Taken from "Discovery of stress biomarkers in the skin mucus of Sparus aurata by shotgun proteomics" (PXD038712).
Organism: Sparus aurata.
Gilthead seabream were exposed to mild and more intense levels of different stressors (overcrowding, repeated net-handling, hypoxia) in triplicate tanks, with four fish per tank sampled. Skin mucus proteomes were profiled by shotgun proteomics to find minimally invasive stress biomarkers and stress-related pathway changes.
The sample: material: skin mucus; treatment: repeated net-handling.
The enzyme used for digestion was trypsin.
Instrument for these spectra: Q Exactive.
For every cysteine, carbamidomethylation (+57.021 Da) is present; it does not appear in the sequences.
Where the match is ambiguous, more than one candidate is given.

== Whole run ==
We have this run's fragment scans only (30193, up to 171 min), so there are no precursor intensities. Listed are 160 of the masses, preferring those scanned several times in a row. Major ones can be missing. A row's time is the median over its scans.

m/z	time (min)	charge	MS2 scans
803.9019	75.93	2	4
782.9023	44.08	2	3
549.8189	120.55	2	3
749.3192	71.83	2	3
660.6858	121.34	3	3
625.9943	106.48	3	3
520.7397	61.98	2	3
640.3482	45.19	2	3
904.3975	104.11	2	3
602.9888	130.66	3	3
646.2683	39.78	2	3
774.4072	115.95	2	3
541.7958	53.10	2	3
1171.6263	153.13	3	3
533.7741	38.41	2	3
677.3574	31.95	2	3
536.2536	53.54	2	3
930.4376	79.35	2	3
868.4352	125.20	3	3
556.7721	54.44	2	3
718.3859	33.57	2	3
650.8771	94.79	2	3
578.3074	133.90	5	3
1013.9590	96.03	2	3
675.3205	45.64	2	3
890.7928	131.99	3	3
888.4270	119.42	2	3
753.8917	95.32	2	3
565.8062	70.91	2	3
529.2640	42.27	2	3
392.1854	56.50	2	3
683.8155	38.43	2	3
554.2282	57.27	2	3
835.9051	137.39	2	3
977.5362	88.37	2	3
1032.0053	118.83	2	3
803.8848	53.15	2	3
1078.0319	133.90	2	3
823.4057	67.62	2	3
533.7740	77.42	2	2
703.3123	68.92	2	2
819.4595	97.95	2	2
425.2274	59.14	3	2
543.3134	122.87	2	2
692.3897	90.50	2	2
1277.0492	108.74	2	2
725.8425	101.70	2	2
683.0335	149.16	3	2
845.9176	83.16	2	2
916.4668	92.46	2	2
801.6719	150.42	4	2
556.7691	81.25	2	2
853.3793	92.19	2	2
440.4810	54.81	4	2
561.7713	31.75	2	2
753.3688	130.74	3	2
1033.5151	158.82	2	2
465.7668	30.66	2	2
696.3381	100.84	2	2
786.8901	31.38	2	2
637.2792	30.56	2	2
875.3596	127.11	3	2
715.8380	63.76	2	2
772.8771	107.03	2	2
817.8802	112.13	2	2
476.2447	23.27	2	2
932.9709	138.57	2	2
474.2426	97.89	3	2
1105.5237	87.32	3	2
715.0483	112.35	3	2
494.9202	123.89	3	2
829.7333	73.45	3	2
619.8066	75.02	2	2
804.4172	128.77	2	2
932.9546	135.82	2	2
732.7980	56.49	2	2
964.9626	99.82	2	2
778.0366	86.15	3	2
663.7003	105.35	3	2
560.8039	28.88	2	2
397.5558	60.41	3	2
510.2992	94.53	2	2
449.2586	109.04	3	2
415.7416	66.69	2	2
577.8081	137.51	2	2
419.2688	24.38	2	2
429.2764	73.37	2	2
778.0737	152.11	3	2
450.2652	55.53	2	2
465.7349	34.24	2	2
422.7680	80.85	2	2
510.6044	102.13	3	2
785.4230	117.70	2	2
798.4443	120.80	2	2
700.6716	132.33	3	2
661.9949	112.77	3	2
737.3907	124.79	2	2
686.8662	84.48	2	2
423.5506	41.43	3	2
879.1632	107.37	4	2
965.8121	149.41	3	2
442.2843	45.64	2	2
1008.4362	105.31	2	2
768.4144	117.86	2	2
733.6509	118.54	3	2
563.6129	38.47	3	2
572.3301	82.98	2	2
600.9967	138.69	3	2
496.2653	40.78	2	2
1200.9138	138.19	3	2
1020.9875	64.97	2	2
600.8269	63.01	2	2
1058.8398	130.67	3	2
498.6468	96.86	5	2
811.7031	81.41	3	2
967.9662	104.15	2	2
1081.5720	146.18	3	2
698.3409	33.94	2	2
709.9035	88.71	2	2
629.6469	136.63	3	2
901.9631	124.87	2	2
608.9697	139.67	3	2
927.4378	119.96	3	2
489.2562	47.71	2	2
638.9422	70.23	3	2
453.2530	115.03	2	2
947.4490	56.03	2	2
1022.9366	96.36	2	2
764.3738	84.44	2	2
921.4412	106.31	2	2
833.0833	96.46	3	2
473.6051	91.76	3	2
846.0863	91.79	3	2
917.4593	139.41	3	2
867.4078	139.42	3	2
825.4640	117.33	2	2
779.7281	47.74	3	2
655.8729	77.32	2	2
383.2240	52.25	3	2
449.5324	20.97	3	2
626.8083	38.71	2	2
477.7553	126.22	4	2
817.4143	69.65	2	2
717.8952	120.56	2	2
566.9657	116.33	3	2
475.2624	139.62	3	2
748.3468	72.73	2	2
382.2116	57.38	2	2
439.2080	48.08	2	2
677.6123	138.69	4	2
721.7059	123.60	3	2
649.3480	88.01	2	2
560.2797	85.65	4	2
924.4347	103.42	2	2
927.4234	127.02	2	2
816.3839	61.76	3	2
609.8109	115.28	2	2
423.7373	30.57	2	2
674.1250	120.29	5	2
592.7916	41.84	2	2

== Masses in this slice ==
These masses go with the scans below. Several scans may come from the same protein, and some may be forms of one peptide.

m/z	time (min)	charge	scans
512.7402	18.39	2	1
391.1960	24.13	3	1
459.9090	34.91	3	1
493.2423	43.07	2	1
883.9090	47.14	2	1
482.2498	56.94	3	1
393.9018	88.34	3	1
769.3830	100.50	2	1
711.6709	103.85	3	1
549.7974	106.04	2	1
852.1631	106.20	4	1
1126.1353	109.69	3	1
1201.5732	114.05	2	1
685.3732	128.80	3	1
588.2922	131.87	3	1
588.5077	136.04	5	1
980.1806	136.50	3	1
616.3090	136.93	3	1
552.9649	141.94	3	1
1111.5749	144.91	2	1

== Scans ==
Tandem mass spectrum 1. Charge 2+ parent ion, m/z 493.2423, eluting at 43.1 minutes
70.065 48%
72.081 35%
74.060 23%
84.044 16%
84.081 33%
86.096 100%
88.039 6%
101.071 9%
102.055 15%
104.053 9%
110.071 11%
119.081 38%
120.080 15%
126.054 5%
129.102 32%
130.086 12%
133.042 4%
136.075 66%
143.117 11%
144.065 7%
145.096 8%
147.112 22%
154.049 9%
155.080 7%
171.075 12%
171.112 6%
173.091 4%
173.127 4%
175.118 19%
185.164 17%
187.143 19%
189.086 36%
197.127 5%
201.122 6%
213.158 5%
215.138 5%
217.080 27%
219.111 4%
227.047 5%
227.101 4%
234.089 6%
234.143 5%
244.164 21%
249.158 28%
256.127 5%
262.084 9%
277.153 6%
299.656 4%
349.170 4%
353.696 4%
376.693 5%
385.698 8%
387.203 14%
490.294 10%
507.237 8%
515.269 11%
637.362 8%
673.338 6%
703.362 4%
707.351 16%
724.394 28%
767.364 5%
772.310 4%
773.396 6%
What each peak is:
175.118 → y1
490.294 → y4
637.362 → y5
724.394 → y6
262.084 → b2
353.696 → y6-H2O 2+
74.060 → a1
234.089 → a2
86.096 → Imm-L/I
120.080 → Imm-F
133.042 → Imm-C(cam)
Suggested sequence: TCSFTTLR
Estimated probability: 0.99
From: Heterochromatin protein 1-binding protein 3 (HP1BP3, A0A671YHR3)

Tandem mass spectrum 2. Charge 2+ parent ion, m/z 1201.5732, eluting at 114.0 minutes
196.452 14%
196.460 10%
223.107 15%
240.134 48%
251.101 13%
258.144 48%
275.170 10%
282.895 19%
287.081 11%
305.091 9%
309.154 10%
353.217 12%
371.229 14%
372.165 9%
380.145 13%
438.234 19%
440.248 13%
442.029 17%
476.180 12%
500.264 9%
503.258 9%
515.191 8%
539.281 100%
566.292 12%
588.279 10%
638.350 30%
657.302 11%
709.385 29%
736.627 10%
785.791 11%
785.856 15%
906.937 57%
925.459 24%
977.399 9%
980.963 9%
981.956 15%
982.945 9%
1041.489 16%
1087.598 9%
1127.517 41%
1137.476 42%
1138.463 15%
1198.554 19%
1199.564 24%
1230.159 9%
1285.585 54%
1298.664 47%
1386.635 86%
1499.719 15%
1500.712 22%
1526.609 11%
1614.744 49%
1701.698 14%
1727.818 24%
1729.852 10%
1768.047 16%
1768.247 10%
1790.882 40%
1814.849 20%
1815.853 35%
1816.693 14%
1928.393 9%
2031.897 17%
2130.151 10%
What each peak is:
275.170 → y2
438.234 → y3
539.281 → y4
638.350 → y5
709.385 → y6
925.459 → y8
1127.517 → y10
1198.554 → y11
1285.585 → y12
1386.635 → y13
1499.719 → y14
1614.744 → y15
1727.818 → y16
1814.849 → y17
2031.897 → y19
258.144 → b3
371.229 → b4
588.279 → b6
240.134 → b3-H2O
353.217 → b4-H2O
657.302 → b7-H2O
287.081 → int GCS-H2O
305.091 → int GCS
476.180 → int CSID
1199.564 → y11 13C
1500.712 → y14 13C
1815.853 → y17 13C
Suggested sequence: GSLLGCSIDITSASDSEAVTYQK
Estimated probability: 0.99
From: Calpain-2 catalytic subunit (LOC115597147, A0A671YMV5)

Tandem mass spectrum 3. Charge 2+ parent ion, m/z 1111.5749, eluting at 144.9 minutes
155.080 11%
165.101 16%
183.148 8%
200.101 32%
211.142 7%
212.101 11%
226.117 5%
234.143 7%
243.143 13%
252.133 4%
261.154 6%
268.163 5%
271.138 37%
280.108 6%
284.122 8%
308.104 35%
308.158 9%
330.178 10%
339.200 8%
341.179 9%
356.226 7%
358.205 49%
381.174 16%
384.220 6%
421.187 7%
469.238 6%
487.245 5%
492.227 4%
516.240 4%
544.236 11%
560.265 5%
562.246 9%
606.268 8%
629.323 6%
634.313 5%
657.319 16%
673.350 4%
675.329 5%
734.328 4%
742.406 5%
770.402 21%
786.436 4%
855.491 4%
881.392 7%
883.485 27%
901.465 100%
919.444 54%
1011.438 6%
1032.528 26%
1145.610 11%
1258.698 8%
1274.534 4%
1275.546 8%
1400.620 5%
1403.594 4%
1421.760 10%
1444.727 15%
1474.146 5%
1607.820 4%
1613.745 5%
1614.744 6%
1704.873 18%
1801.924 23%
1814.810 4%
What each peak is:
261.154 → y2
358.205 → y3
487.245 → y4
634.313 → y5
919.444 → y8
1032.528 → y9
1145.610 → y10
1258.698 → y11
1421.760 → y12
1607.820 → y14
1704.873 → y15
1801.924 → y16
901.465 → y16 2+
308.104 → b2
421.187 → b3
243.143 → y2-H2O
341.179 → y3-NH3
469.238 → y4-H2O
280.108 → a2
155.080 → int PG
183.148 → int LP-CO
211.142 → int LP
212.101 → int PN
252.133 → int PPG
284.122 → int PGE
381.174 → int PPGE
544.236 → int PPGEY
560.265 → int PGEYL
562.246 → int PSTFE
657.319 → int PPGEYL
673.350 → int PGEYLI
Suggested sequence: FCLPPGEYLIIPSTFEPNK
Estimated probability: 0.60
Close rivals: FCLPPGEYLILPSTFEPNK [0.25]
From: Calpain-2 catalytic subunit (LOC115597147, A0A671YMV5)

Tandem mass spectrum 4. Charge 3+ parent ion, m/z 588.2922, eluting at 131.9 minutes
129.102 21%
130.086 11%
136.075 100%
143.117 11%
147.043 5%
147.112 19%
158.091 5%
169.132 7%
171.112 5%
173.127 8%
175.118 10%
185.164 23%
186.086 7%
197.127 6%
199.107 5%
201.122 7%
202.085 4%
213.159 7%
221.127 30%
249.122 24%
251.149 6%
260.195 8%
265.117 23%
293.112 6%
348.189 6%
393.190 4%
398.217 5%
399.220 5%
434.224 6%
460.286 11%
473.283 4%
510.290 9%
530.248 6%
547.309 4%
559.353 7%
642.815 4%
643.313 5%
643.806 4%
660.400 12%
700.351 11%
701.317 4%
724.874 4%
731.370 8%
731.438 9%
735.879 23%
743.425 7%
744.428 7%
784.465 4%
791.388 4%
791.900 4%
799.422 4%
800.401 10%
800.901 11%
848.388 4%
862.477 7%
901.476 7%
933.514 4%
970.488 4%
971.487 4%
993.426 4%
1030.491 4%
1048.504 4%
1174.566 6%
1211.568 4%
What each peak is:
147.112 → y1
260.195 → y2
510.290 → y4
735.879 → y13 2+
800.401 → y14 2+
293.112 → b2
993.426 → b9
129.102 → y1-H2O
130.086 → y1-NH3
791.388 → y14-H2O 2+
265.117 → a2
348.189 → int FIS
136.075 → Imm-Y
800.901 → y14 2+ 13C
Suggested sequence: YEGGREVSDFISYLK
Estimated probability: 0.90
From: Protein disulfide-isomerase (PDIA3, A0A671XUZ4)

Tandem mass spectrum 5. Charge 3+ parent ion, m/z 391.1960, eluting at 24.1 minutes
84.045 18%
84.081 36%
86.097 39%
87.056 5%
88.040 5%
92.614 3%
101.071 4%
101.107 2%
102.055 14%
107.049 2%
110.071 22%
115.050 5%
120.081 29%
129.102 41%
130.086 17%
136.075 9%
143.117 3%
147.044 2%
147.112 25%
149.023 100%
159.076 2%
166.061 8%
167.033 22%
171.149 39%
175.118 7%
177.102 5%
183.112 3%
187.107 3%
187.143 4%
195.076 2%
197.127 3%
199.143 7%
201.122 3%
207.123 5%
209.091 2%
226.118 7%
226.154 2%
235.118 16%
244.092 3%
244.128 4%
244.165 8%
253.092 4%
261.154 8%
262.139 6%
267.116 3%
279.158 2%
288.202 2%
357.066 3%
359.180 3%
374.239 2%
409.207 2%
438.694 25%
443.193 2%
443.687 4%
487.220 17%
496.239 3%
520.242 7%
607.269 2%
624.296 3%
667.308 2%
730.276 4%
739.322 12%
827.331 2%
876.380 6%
What each peak is:
147.112 → y1
262.139 → y2
409.207 → y3
496.239 → y4
624.296 → y5
739.322 → y6
876.380 → y7
438.694 → y7 2+
487.220 → y8 2+
199.143 → b2
129.102 → y1-H2O
130.086 → y1-NH3
244.128 → y2-H2O
607.269 → y5-NH3
171.149 → a2
84.045 → Imm-Q-NH3
84.081 → Imm-K-NH3
88.040 → Imm-D
101.071 → Imm-Q
101.107 → Imm-K
110.071 → Imm-H
120.081 → Imm-F
Suggested sequence: VVPHDQSFDK
Estimated probability: 0.99
From: Calpain-2 catalytic subunit (LOC115597147, A0A671YMV5)

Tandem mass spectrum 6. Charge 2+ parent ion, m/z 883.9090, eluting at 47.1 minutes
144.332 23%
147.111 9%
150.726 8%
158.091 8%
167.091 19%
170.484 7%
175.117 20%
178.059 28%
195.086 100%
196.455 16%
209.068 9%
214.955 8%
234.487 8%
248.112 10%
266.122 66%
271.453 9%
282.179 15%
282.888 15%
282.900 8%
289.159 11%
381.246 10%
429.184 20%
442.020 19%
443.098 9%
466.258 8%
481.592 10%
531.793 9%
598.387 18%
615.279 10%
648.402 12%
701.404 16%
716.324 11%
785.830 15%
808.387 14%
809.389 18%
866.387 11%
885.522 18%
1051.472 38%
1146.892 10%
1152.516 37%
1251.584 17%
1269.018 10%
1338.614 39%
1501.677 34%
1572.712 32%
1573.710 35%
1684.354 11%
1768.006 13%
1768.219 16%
What each peak is:
175.117 → y1
289.159 → y3
808.387 → y7
1051.472 → y10
1152.516 → y11
1251.584 → y12
1338.614 → y13
1501.677 → y14
1572.712 → y15
195.086 → b2
266.122 → b3
429.184 → b4
615.279 → b6
716.324 → b7
158.091 → y1-NH3
248.112 → b3-H2O
167.091 → a2
1573.710 → y15 13C
Suggested sequence: GHAYSVTGADQVEYGGR
Estimated probability: 0.99
From: Calpain-2 catalytic subunit (LOC115597147, A0A671YMV5)

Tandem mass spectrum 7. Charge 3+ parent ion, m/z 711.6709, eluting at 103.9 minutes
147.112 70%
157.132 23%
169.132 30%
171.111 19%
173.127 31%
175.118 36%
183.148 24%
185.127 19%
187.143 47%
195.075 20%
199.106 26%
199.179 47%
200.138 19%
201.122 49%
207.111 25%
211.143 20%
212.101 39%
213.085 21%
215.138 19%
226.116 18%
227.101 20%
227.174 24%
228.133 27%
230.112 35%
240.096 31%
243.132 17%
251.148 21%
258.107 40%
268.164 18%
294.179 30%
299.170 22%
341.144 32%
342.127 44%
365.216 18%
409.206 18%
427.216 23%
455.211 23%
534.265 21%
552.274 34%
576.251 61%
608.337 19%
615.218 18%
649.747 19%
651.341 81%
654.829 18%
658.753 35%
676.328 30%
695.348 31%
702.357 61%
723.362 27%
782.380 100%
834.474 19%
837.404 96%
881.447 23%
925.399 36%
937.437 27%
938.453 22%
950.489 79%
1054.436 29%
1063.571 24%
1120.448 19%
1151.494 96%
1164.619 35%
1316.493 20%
What each peak is:
147.112 → y1
695.348 → y6
925.399 → y8
1054.436 → y9
1151.494 → y10
576.251 → y10 2+
251.148 → b2
552.274 → b5
651.341 → b6
782.380 → b7
881.447 → b8
534.265 → b5-H2O
342.127 → int PED
427.216 → int VTPE
Suggested sequence: LHDSVVMVTPEDDGNFMVK
Estimated probability: 0.99
From: Adipose secreted signaling protein (ADISSP, A0A671TUW4)

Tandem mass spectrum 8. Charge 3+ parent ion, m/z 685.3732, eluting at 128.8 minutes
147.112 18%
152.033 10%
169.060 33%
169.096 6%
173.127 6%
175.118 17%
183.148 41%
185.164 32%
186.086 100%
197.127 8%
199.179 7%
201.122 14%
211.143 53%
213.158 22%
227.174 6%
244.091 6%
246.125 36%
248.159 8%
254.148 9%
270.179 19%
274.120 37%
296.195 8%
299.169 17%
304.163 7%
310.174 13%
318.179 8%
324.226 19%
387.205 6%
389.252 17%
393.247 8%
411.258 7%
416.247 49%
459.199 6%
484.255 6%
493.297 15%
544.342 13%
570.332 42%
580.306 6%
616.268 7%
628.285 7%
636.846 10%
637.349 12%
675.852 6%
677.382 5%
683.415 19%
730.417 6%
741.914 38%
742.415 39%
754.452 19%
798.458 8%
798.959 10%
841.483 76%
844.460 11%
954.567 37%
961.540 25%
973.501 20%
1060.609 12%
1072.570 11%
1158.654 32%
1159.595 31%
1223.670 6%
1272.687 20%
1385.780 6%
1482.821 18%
What each peak is:
147.112 → y1
248.159 → y2
416.247 → y4
544.342 → y5
730.417 → y6
844.460 → y7
973.501 → y8
1072.570 → y9
1159.595 → y10
580.306 → y10 2+
1272.687 → y11
636.846 → y11 2+
1385.780 → y12
1482.821 → y13
741.914 → y13 2+
798.458 → y14 2+
186.086 → b2
299.169 → b3
459.199 → b4
169.060 → b2-NH3
324.226 → int LPI
387.205 → int ICL
411.258 → int PIIS
484.255 → int ICLP
637.349 → y11 2+ 13C
742.415 → y13 2+ 13C
798.959 → y14 2+ 13C
Suggested sequence: GQICLPIISVENWKPATK
Estimated probability: 0.99
From: E2 ubiquitin-conjugating enzyme (ube2l3a, A0A671TQB6)

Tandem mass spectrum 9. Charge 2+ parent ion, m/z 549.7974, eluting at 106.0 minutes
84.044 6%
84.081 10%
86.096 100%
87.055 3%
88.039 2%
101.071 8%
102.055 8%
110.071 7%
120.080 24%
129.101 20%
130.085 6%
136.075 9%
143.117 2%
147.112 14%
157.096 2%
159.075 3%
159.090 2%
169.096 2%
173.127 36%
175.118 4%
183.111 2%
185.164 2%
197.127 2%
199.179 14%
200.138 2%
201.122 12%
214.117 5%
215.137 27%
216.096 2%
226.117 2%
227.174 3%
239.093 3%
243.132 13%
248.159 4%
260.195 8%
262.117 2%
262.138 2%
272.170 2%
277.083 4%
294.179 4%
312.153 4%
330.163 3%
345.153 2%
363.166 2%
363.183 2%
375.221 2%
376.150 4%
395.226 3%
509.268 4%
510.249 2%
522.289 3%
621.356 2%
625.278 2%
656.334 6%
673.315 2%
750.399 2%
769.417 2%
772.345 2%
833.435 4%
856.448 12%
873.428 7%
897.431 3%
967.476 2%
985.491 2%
What each peak is:
147.112 → y1
294.179 → y2
395.226 → y3
509.268 → y4
656.334 → y5
769.417 → y6
856.448 → y7
985.491 → y8
243.132 → b2
330.163 → b3
129.101 → y1-H2O
130.085 → y1-NH3
967.476 → y8-H2O
312.153 → b3-H2O
215.137 → a2
173.127 → int SL-CO
183.111 → int SL-H2O
201.122 → int SL
216.096 → int NT
262.117 → int FN
345.153 → int FNT-H2O
363.166 → int FNT
84.044 → Imm-E-H2O
84.081 → Imm-K-NH3
86.096 → Imm-L/I
87.055 → Imm-N
102.055 → Imm-E
120.080 → Imm-F
Suggested sequence: LESLFNTFK
Estimated probability: 0.99
From: Calpain-2 catalytic subunit (LOC115597147, A0A671YMV5)
Probably mixed in: LISLYFDTK/2 at m/z 550.31, with b2 227.174, y2 248.159, y3 363.183, y4 510.249, y5 673.315, y7 873.428

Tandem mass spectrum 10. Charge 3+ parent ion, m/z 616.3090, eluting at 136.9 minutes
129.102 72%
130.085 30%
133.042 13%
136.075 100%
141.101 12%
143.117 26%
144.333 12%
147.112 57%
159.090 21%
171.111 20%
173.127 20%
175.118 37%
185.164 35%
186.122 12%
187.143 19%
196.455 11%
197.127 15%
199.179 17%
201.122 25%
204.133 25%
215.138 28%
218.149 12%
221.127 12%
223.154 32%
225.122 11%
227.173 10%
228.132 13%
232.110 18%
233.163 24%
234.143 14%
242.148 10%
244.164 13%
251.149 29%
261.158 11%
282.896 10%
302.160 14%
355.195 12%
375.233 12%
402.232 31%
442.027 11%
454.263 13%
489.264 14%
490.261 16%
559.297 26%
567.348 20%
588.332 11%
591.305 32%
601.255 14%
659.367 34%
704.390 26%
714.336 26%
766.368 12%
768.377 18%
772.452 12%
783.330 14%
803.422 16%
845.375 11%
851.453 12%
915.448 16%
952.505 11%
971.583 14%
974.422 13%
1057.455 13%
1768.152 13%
What each peak is:
147.112 → y1
218.149 → y2
588.332 → y5
659.367 → y6
772.452 → y7
601.255 → b5
714.336 → b6
845.375 → b7
974.422 → b8
129.102 → y1-H2O
130.085 → y1-NH3
201.122 → y2-NH3
1057.455 → b9-H2O
Suggested sequence: GREEELMETLAELQAK
Estimated probability: 0.99
From: Retinoic acid induced 14 (rai14, A0A671Y1D2)

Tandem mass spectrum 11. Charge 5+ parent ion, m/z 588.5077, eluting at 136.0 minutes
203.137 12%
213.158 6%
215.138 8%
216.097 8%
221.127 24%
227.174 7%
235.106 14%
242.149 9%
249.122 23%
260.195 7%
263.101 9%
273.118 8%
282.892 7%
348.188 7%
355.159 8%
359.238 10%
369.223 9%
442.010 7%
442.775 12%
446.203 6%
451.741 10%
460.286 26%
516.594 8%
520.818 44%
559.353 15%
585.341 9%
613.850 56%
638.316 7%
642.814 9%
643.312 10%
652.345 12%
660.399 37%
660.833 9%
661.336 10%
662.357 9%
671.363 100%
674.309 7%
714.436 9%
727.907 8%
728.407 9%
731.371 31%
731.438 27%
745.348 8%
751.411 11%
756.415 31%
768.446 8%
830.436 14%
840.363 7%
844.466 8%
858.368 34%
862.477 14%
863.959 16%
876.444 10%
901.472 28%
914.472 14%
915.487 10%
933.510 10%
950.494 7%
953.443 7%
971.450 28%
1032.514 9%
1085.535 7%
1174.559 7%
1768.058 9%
What each peak is:
369.223 → y3
442.775 → y7 2+
520.818 → y9 2+
585.341 → y10 2+
613.850 → y11 2+
671.363 → y12 2+
727.907 → y13 2+
756.415 → y14 2+
863.959 → y16 2+
858.368 → b8
971.450 → b9
768.446 → y6-NH3
662.357 → y12-H2O 2+
840.363 → b8-H2O
953.443 → b9-H2O
273.118 → int SQG
728.407 → y13 2+ 13C
Suggested sequence: FAHTNSEALLQSQGIDGEGVVLFRPPR
Estimated probability: 0.90
From: Protein disulfide-isomerase (PDIA3, A0A671XUZ4)
Probably mixed in: KFTPQEVAMATVTALR/3 at m/z 588.32, with y3 359.238, y4 460.286, y5 559.353, y6 660.399, b6 731.371, y7 731.438, b7 830.436, y8 862.477, b8 901.472, y9 933.510, b9 1032.514

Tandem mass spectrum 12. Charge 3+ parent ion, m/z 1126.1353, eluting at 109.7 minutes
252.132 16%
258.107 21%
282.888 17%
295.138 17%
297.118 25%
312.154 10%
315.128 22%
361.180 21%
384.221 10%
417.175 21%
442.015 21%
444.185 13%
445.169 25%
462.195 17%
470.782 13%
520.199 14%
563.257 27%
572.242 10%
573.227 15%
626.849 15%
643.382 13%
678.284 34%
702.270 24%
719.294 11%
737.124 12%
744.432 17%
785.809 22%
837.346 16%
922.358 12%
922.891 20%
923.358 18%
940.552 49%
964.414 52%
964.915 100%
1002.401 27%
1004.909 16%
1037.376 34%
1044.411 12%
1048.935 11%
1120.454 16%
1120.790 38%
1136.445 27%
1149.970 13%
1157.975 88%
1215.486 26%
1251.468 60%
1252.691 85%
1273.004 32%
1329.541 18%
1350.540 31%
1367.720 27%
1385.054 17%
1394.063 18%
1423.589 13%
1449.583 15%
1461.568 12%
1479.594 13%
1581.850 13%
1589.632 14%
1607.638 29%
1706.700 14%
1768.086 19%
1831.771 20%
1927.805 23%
What each peak is:
563.257 → y4
678.284 → y5
922.358 → y7
1037.376 → y8
1136.445 → y9
1251.468 → y10
1350.540 → y11
1607.638 → y13
1706.700 → y14
1002.401 → y16 2+
1157.975 → y19 2+
1215.486 → y20 2+
1273.004 → y21 2+
1329.541 → y22 2+
1394.063 → y23 2+
315.128 → b3
462.195 → b4
719.294 → b6
1461.568 → y12-NH3
1589.632 → y13-H2O
1385.054 → y23-H2O 2+
1449.583 → y24-NH3 2+
297.118 → b3-H2O
444.185 → b4-H2O
445.169 → b4-NH3
572.242 → b5-H2O
573.227 → b5-NH3
702.270 → b6-NH3
1044.411 → b9-H2O
1004.909 → b17-H2O 2+
1120.454 → precursor-NH3 3+
258.107 → int QE
312.154 → int DPV
520.199 → int DFQE
1120.790 → precursor-NH3 3+ 13C
Suggested sequence: QADFQEIDDPVDCHVEQVDVDEDDICDR
Estimated probability: 0.99
From: Calpain-2 catalytic subunit (LOC115597147, A0A671YMV5)

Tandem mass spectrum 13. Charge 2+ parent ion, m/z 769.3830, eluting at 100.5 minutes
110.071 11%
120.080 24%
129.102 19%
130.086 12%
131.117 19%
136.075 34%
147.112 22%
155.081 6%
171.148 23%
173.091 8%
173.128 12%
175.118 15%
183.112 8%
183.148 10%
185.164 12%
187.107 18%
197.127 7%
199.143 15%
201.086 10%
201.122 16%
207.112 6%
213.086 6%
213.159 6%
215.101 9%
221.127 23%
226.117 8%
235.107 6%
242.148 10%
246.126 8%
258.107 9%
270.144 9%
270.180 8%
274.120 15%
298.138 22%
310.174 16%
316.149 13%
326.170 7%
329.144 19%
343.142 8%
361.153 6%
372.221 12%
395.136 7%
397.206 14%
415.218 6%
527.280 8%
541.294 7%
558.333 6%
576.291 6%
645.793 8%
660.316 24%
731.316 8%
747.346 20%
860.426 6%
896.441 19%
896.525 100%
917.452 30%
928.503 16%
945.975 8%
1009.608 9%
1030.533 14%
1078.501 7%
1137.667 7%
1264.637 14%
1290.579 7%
What each peak is:
147.112 → y1
660.316 → y6
747.346 → y7
860.426 → y8
917.452 → y9
1030.533 → y10
1264.637 → y12
274.120 → b2
361.153 → b3
129.102 → y1-H2O
130.086 → y1-NH3
343.142 → b3-H2O
246.126 → a2
395.136 → int CSF
120.080 → Imm-F
Suggested sequence: LCSFLGLSPSAEEK
Estimated probability: 0.99
From: Sulfotransferase (LOC115584909, A0A671VM62)
Probably mixed in: VVAEQIPQLVQGVR/2 at m/z 768.45, with y1 175.118, b2 199.143, b3 270.180, b5 527.280, y5 558.333, y8 896.525, y9 1009.608, y10 1137.667

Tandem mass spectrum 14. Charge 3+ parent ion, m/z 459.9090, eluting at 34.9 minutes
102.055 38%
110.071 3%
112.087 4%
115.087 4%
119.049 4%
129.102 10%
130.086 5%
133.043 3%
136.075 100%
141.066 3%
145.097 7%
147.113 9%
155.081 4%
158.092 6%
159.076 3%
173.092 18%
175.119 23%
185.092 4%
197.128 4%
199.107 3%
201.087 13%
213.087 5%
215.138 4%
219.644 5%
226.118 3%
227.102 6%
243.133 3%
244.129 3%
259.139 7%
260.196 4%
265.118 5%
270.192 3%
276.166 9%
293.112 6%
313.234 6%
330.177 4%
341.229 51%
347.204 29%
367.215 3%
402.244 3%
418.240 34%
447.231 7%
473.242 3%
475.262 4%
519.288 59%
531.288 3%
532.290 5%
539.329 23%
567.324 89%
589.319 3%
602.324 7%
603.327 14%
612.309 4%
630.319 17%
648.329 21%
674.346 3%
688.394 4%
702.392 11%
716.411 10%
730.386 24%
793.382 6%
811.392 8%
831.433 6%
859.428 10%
What each peak is:
175.119 → y1
276.166 → y2
347.204 → y3
418.240 → y4
519.288 → y5
648.329 → y6
811.392 → y7
270.192 → b2
341.229 → b3
219.644 → b4 2+
567.324 → b5
730.386 → b6
859.428 → b7
158.092 → y1-NH3
259.139 → y2-NH3
330.177 → y3-NH3
630.319 → y6-H2O
793.382 → y7-H2O
313.234 → a3
539.329 → a5
702.392 → a6
831.433 → a7
145.097 → int TA-CO
155.081 → int TA-H2O
173.092 → int TA
199.107 → int PE-CO
226.118 → int TAA-H2O
227.102 → int PE
244.129 → int TAA
265.118 → int EY-CO
293.112 → int EY
102.055 → Imm-E
112.087 → Imm-R-NH3
136.075 → Imm-Y
Suggested sequence: RLAPEYETAATR
Estimated probability: 0.99
From: Protein disulfide-isomerase (PDIA3, A0A671XUZ4)

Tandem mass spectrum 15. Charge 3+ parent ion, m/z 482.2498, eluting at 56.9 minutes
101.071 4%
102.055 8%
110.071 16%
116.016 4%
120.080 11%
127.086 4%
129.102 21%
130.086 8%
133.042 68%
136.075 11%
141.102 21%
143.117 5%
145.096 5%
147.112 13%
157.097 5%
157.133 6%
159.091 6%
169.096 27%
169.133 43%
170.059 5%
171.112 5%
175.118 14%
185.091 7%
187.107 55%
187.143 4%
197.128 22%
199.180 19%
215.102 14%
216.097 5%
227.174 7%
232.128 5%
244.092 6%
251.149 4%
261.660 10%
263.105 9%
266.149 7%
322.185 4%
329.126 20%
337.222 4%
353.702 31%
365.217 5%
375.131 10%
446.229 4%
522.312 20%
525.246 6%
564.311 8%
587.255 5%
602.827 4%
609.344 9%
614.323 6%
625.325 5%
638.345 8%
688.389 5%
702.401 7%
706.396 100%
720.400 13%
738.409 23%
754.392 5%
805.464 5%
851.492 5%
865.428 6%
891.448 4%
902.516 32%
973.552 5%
What each peak is:
175.118 → y1
522.312 → y4
261.660 → y4 2+
609.344 → y5
706.396 → y6
353.702 → y6 2+
805.464 → y7
902.516 → y8
973.552 → y9
215.102 → b2
375.131 → b3
688.389 → y6-H2O
187.107 → a2
266.149 → int PAP
329.126 → int CPA
365.217 → int PAPV
110.071 → Imm-H
133.042 → Imm-C(cam)
Suggested sequence: DVCPAPVPSPHLR
Estimated probability: 0.99
From: Adipose secreted signaling protein (ADISSP, A0A671TUW4)

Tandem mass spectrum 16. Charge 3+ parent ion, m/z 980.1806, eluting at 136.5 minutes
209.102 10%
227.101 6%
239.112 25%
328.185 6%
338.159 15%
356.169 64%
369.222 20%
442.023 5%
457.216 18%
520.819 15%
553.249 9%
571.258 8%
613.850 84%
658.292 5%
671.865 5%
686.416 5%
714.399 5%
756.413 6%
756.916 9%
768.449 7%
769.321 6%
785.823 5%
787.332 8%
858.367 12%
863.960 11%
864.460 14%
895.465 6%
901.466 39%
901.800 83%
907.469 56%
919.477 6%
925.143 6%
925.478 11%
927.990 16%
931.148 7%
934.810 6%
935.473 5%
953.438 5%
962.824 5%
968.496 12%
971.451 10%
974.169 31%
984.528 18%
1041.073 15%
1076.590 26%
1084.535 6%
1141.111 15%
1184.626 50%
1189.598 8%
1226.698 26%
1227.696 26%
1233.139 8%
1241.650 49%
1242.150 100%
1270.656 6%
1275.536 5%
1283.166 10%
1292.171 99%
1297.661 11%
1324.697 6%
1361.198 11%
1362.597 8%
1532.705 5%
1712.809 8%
The same neutral mass as scan 11, at another charge and at about the same time. The peaks in common include that scan's b8, b9, y3, y9 2+, y11 2+, y14 2+ and y16 2+.
What each peak is:
369.222 → y3
520.819 → y9 2+
1226.698 → y11
613.850 → y11 2+
756.413 → y14 2+
863.960 → y16 2+
927.990 → y17 2+
984.528 → y18 2+
1041.073 → y19 2+
1076.590 → y20 2+
1141.111 → y21 2+
1184.626 → y22 2+
1241.650 → y23 2+
1292.171 → y24 2+
907.469 → y25 3+
931.148 → y26 3+
356.169 → b3
457.216 → b4
571.258 → b5
658.292 → b6
787.332 → b7
858.367 → b8
971.451 → b9
1084.535 → b10
1712.809 → b16
328.185 → y5-NH3 2+
768.449 → y6-NH3
1324.697 → y12-NH3
919.477 → y17-NH3 2+
1233.139 → y23-NH3 2+
1283.166 → y24-H2O 2+
338.159 → b3-H2O
553.249 → b5-H2O
769.321 → b7-H2O
953.438 → b9-H2O
974.169 → precursor-H2O 3+
209.102 → int AH
239.112 → int HT
756.916 → y14 2+ 13C
864.460 → y16 2+ 13C
1227.696 → y11 13C
1242.150 → y23 2+ 13C
Suggested sequence: FAHTNSEALLQSQGIDGEGVVLFRPPR
Estimated probability: 0.99
From: Protein disulfide-isomerase (PDIA3, A0A671XUZ4)

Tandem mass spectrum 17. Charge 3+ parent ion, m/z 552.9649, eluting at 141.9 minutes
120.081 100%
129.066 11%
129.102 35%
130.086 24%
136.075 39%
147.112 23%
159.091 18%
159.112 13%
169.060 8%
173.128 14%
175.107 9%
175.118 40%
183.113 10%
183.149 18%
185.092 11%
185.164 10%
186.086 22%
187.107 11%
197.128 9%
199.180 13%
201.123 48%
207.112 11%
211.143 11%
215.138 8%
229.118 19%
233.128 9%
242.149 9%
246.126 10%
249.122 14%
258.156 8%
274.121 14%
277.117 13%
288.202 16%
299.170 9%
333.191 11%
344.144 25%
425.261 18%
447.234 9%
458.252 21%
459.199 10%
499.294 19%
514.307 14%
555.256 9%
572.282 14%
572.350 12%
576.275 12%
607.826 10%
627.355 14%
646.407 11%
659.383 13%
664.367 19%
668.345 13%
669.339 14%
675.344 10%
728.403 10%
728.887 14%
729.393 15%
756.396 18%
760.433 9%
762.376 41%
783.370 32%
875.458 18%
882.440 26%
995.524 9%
Against scan 8, this peptide measures about 397.22 Da lighter. Shared peaks include that scan's b2, b3, b4 and y1. Moved by the same mass: that scan's y6 to 333.191 (y2 here), y7 to 447.234 (y3 here), y8 to 576.275 (y4 here), y9 to 675.344 (y5 here), y10 to 762.376 (y6 here).
What each peak is:
147.112 → y1
333.191 → y2
447.234 → y3
576.275 → y4
675.344 → y5
762.376 → y6
875.458 → y7
186.086 → b2
299.170 → b3
459.199 → b4
572.282 → b5
669.339 → b6
129.102 → y1-H2O
130.086 → y1-NH3
169.060 → b2-NH3
555.256 → b5-NH3
159.091 → Imm-W
Suggested sequence: GQICLPIISVENWK
Estimated probability: 0.99
From: E2 ubiquitin-conjugating enzyme (ube2l3a, A0A671TQB6)

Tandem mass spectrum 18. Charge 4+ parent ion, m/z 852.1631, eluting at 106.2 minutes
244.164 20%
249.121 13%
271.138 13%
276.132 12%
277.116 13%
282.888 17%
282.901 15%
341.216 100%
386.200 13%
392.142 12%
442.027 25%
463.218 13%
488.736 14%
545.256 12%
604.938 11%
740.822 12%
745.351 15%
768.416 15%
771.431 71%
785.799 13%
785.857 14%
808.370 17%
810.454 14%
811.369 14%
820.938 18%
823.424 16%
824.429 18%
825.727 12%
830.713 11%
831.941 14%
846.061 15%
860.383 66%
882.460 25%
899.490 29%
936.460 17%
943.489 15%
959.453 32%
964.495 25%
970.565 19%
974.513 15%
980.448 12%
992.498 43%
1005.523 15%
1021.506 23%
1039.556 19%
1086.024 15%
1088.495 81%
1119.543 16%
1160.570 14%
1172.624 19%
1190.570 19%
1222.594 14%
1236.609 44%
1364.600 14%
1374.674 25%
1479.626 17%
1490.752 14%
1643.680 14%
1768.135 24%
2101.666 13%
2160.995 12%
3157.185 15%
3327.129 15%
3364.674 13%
What each peak is:
244.164 → y2
341.216 → y3
1236.609 → y12
831.941 → y16 2+
882.460 → y17 2+
1021.506 → y19 2+
1086.024 → y20 2+
745.351 → b7
860.383 → b8
959.453 → b9
1088.495 → b10
1364.600 → b12
1479.626 → b13
823.424 → y16-NH3 2+
392.142 → int FED
Suggested sequence: SGFERPADVEFEDYTQGIKPATSDSSLHPPK
Estimated probability: 0.90
From: Thyroid hormone receptor interactor 10 (TRIP10, A0A671TZK2)

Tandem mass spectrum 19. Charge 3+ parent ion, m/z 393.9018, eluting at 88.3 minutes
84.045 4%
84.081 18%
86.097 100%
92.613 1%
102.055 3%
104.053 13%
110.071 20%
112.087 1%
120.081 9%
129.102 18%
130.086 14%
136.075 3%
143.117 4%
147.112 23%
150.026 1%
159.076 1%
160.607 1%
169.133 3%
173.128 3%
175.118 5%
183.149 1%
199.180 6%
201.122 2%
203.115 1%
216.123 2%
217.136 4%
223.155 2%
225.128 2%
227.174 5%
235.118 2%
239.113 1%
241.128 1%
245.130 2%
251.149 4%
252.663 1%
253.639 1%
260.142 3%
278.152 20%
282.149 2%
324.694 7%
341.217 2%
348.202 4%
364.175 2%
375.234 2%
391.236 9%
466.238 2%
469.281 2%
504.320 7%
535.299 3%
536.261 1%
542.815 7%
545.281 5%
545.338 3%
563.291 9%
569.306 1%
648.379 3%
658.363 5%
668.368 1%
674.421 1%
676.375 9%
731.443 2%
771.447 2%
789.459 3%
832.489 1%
What each peak is:
147.112 → y1
278.152 → y2
391.236 → y3
504.320 → y4
252.663 → y4 2+
674.421 → y6
731.443 → y7
832.489 → y8
348.202 → b3
225.128 → b4 2+
253.639 → b5 2+
563.291 → b6
282.149 → b6 2+
676.375 → b7
789.459 → b8
129.102 → y1-H2O
130.086 → y1-NH3
260.142 → y2-H2O
216.123 → b4-H2O 2+
545.281 → b6-H2O
658.363 → b7-H2O
771.447 → b8-H2O
183.149 → a2
535.299 → a6
648.379 → a7
159.076 → int TG
199.180 → int II-CO
217.136 → int IM-CO
223.155 → int LH-CO
227.174 → int II
239.113 → int HT
245.130 → int IM
251.149 → int LH
341.217 → int GGII
84.081 → Imm-K-NH3
86.097 → Imm-L/I
104.053 → Imm-M
110.071 → Imm-H
Suggested sequence: PLHTGGIIIMK
Estimated probability: 0.90

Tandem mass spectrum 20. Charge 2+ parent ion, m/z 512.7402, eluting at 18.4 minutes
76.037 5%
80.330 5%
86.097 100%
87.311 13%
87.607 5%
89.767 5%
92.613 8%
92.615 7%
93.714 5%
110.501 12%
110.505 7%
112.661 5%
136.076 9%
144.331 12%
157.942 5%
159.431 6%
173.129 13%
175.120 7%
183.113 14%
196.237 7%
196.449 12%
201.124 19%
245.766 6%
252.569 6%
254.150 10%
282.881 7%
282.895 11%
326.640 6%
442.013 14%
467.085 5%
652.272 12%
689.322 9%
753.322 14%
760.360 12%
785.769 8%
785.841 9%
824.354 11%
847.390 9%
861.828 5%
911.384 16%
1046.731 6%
What each peak is:
175.120 → y1
652.272 → y5
326.640 → y5 2+
753.322 → y6
824.354 → y7
911.384 → y8
201.124 → b2
689.322 → y6-CH4SO
760.360 → y7-CH4SO
847.390 → y8-CH4SO
183.113 → b2-H2O
254.150 → b3-H2O
173.129 → a2
86.097 → Imm-L/I
Suggested sequence: ISATSQM(ox)DR
Estimated probability: 0.99
From: Cytokine receptor-like factor 3 (LOC115575493, A0A671X5X8)

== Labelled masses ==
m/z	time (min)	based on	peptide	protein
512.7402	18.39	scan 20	ISATSQM(ox)DR	Cytokine receptor-like factor 3 (A0A671X5X8)
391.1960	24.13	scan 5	VVPHDQSFDK	Calpain-2 catalytic subunit (A0A671YMV5)
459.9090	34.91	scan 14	RLAPEYETAATR	PDIA3
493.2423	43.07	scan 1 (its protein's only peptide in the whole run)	TCSFTTLR	HP1BP3 (rests on one peptide)
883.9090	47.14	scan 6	GHAYSVTGADQVEYGGR	Calpain-2 catalytic subunit (A0A671YMV5)
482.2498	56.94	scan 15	DVCPAPVPSPHLR	ADISSP
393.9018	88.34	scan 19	PLHTGGIIIMK	-
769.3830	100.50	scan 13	LCSFLGLSPSAEEK	Sulfotransferase (A0A671VM62)
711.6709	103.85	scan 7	LHDSVVMVTPEDDGNFMVK	ADISSP
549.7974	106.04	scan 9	LESLFNTFK	Calpain-2 catalytic subunit (A0A671YMV5)
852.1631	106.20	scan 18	SGFERPADVEFEDYTQGIKPATSDSSLHPPK	TRIP10
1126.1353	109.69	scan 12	QADFQEIDDPVDCHVEQVDVDEDDICDR	Calpain-2 catalytic subunit (A0A671YMV5)
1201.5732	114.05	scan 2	GSLLGCSIDITSASDSEAVTYQK	Calpain-2 catalytic subunit (A0A671YMV5)
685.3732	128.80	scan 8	GQICLPIISVENWKPATK	ube2l3a
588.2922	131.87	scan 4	YEGGREVSDFISYLK	PDIA3
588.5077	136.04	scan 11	FAHTNSEALLQSQGIDGEGVVLFRPPR	PDIA3
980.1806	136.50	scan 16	FAHTNSEALLQSQGIDGEGVVLFRPPR	PDIA3
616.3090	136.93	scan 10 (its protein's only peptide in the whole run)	GREEELMETLAELQAK	rai14 (rests on one peptide)
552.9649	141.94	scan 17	GQICLPIISVENWK	ube2l3a
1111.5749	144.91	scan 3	FCLPPGEYLIIPSTFEPNK (I or L uncertain)	Calpain-2 catalytic subunit (A0A671YMV5)

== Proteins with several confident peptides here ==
- Scans 2, 3, 5, 6, 9 and 12: 6 peptides of Calpain-2 catalytic subunit (LOC115597147, A0A671YMV5). These scans cover residues 124-133, 235-257, 261-277, 475-493, 506-533 and 669-677 of its 700 residues.
- Scans 4, 11, 14 and 16: 3 peptides of Protein disulfide-isomerase (PDIA3, A0A671XUZ4). These scans cover residues 55-66, 177-203 and 460-474 of its 504 residues.
- Scans 7 and 15: 2 peptides of Adipose secreted signaling protein (ADISSP, A0A671TUW4). These scans cover residues 35-53 and 78-90 of its 174 residues.
- Scans 8 and 17: 2 peptides of E2 ubiquitin-conjugating enzyme (ube2l3a, A0A671TQB6). These scans cover residues 83-100 of its 154 residues.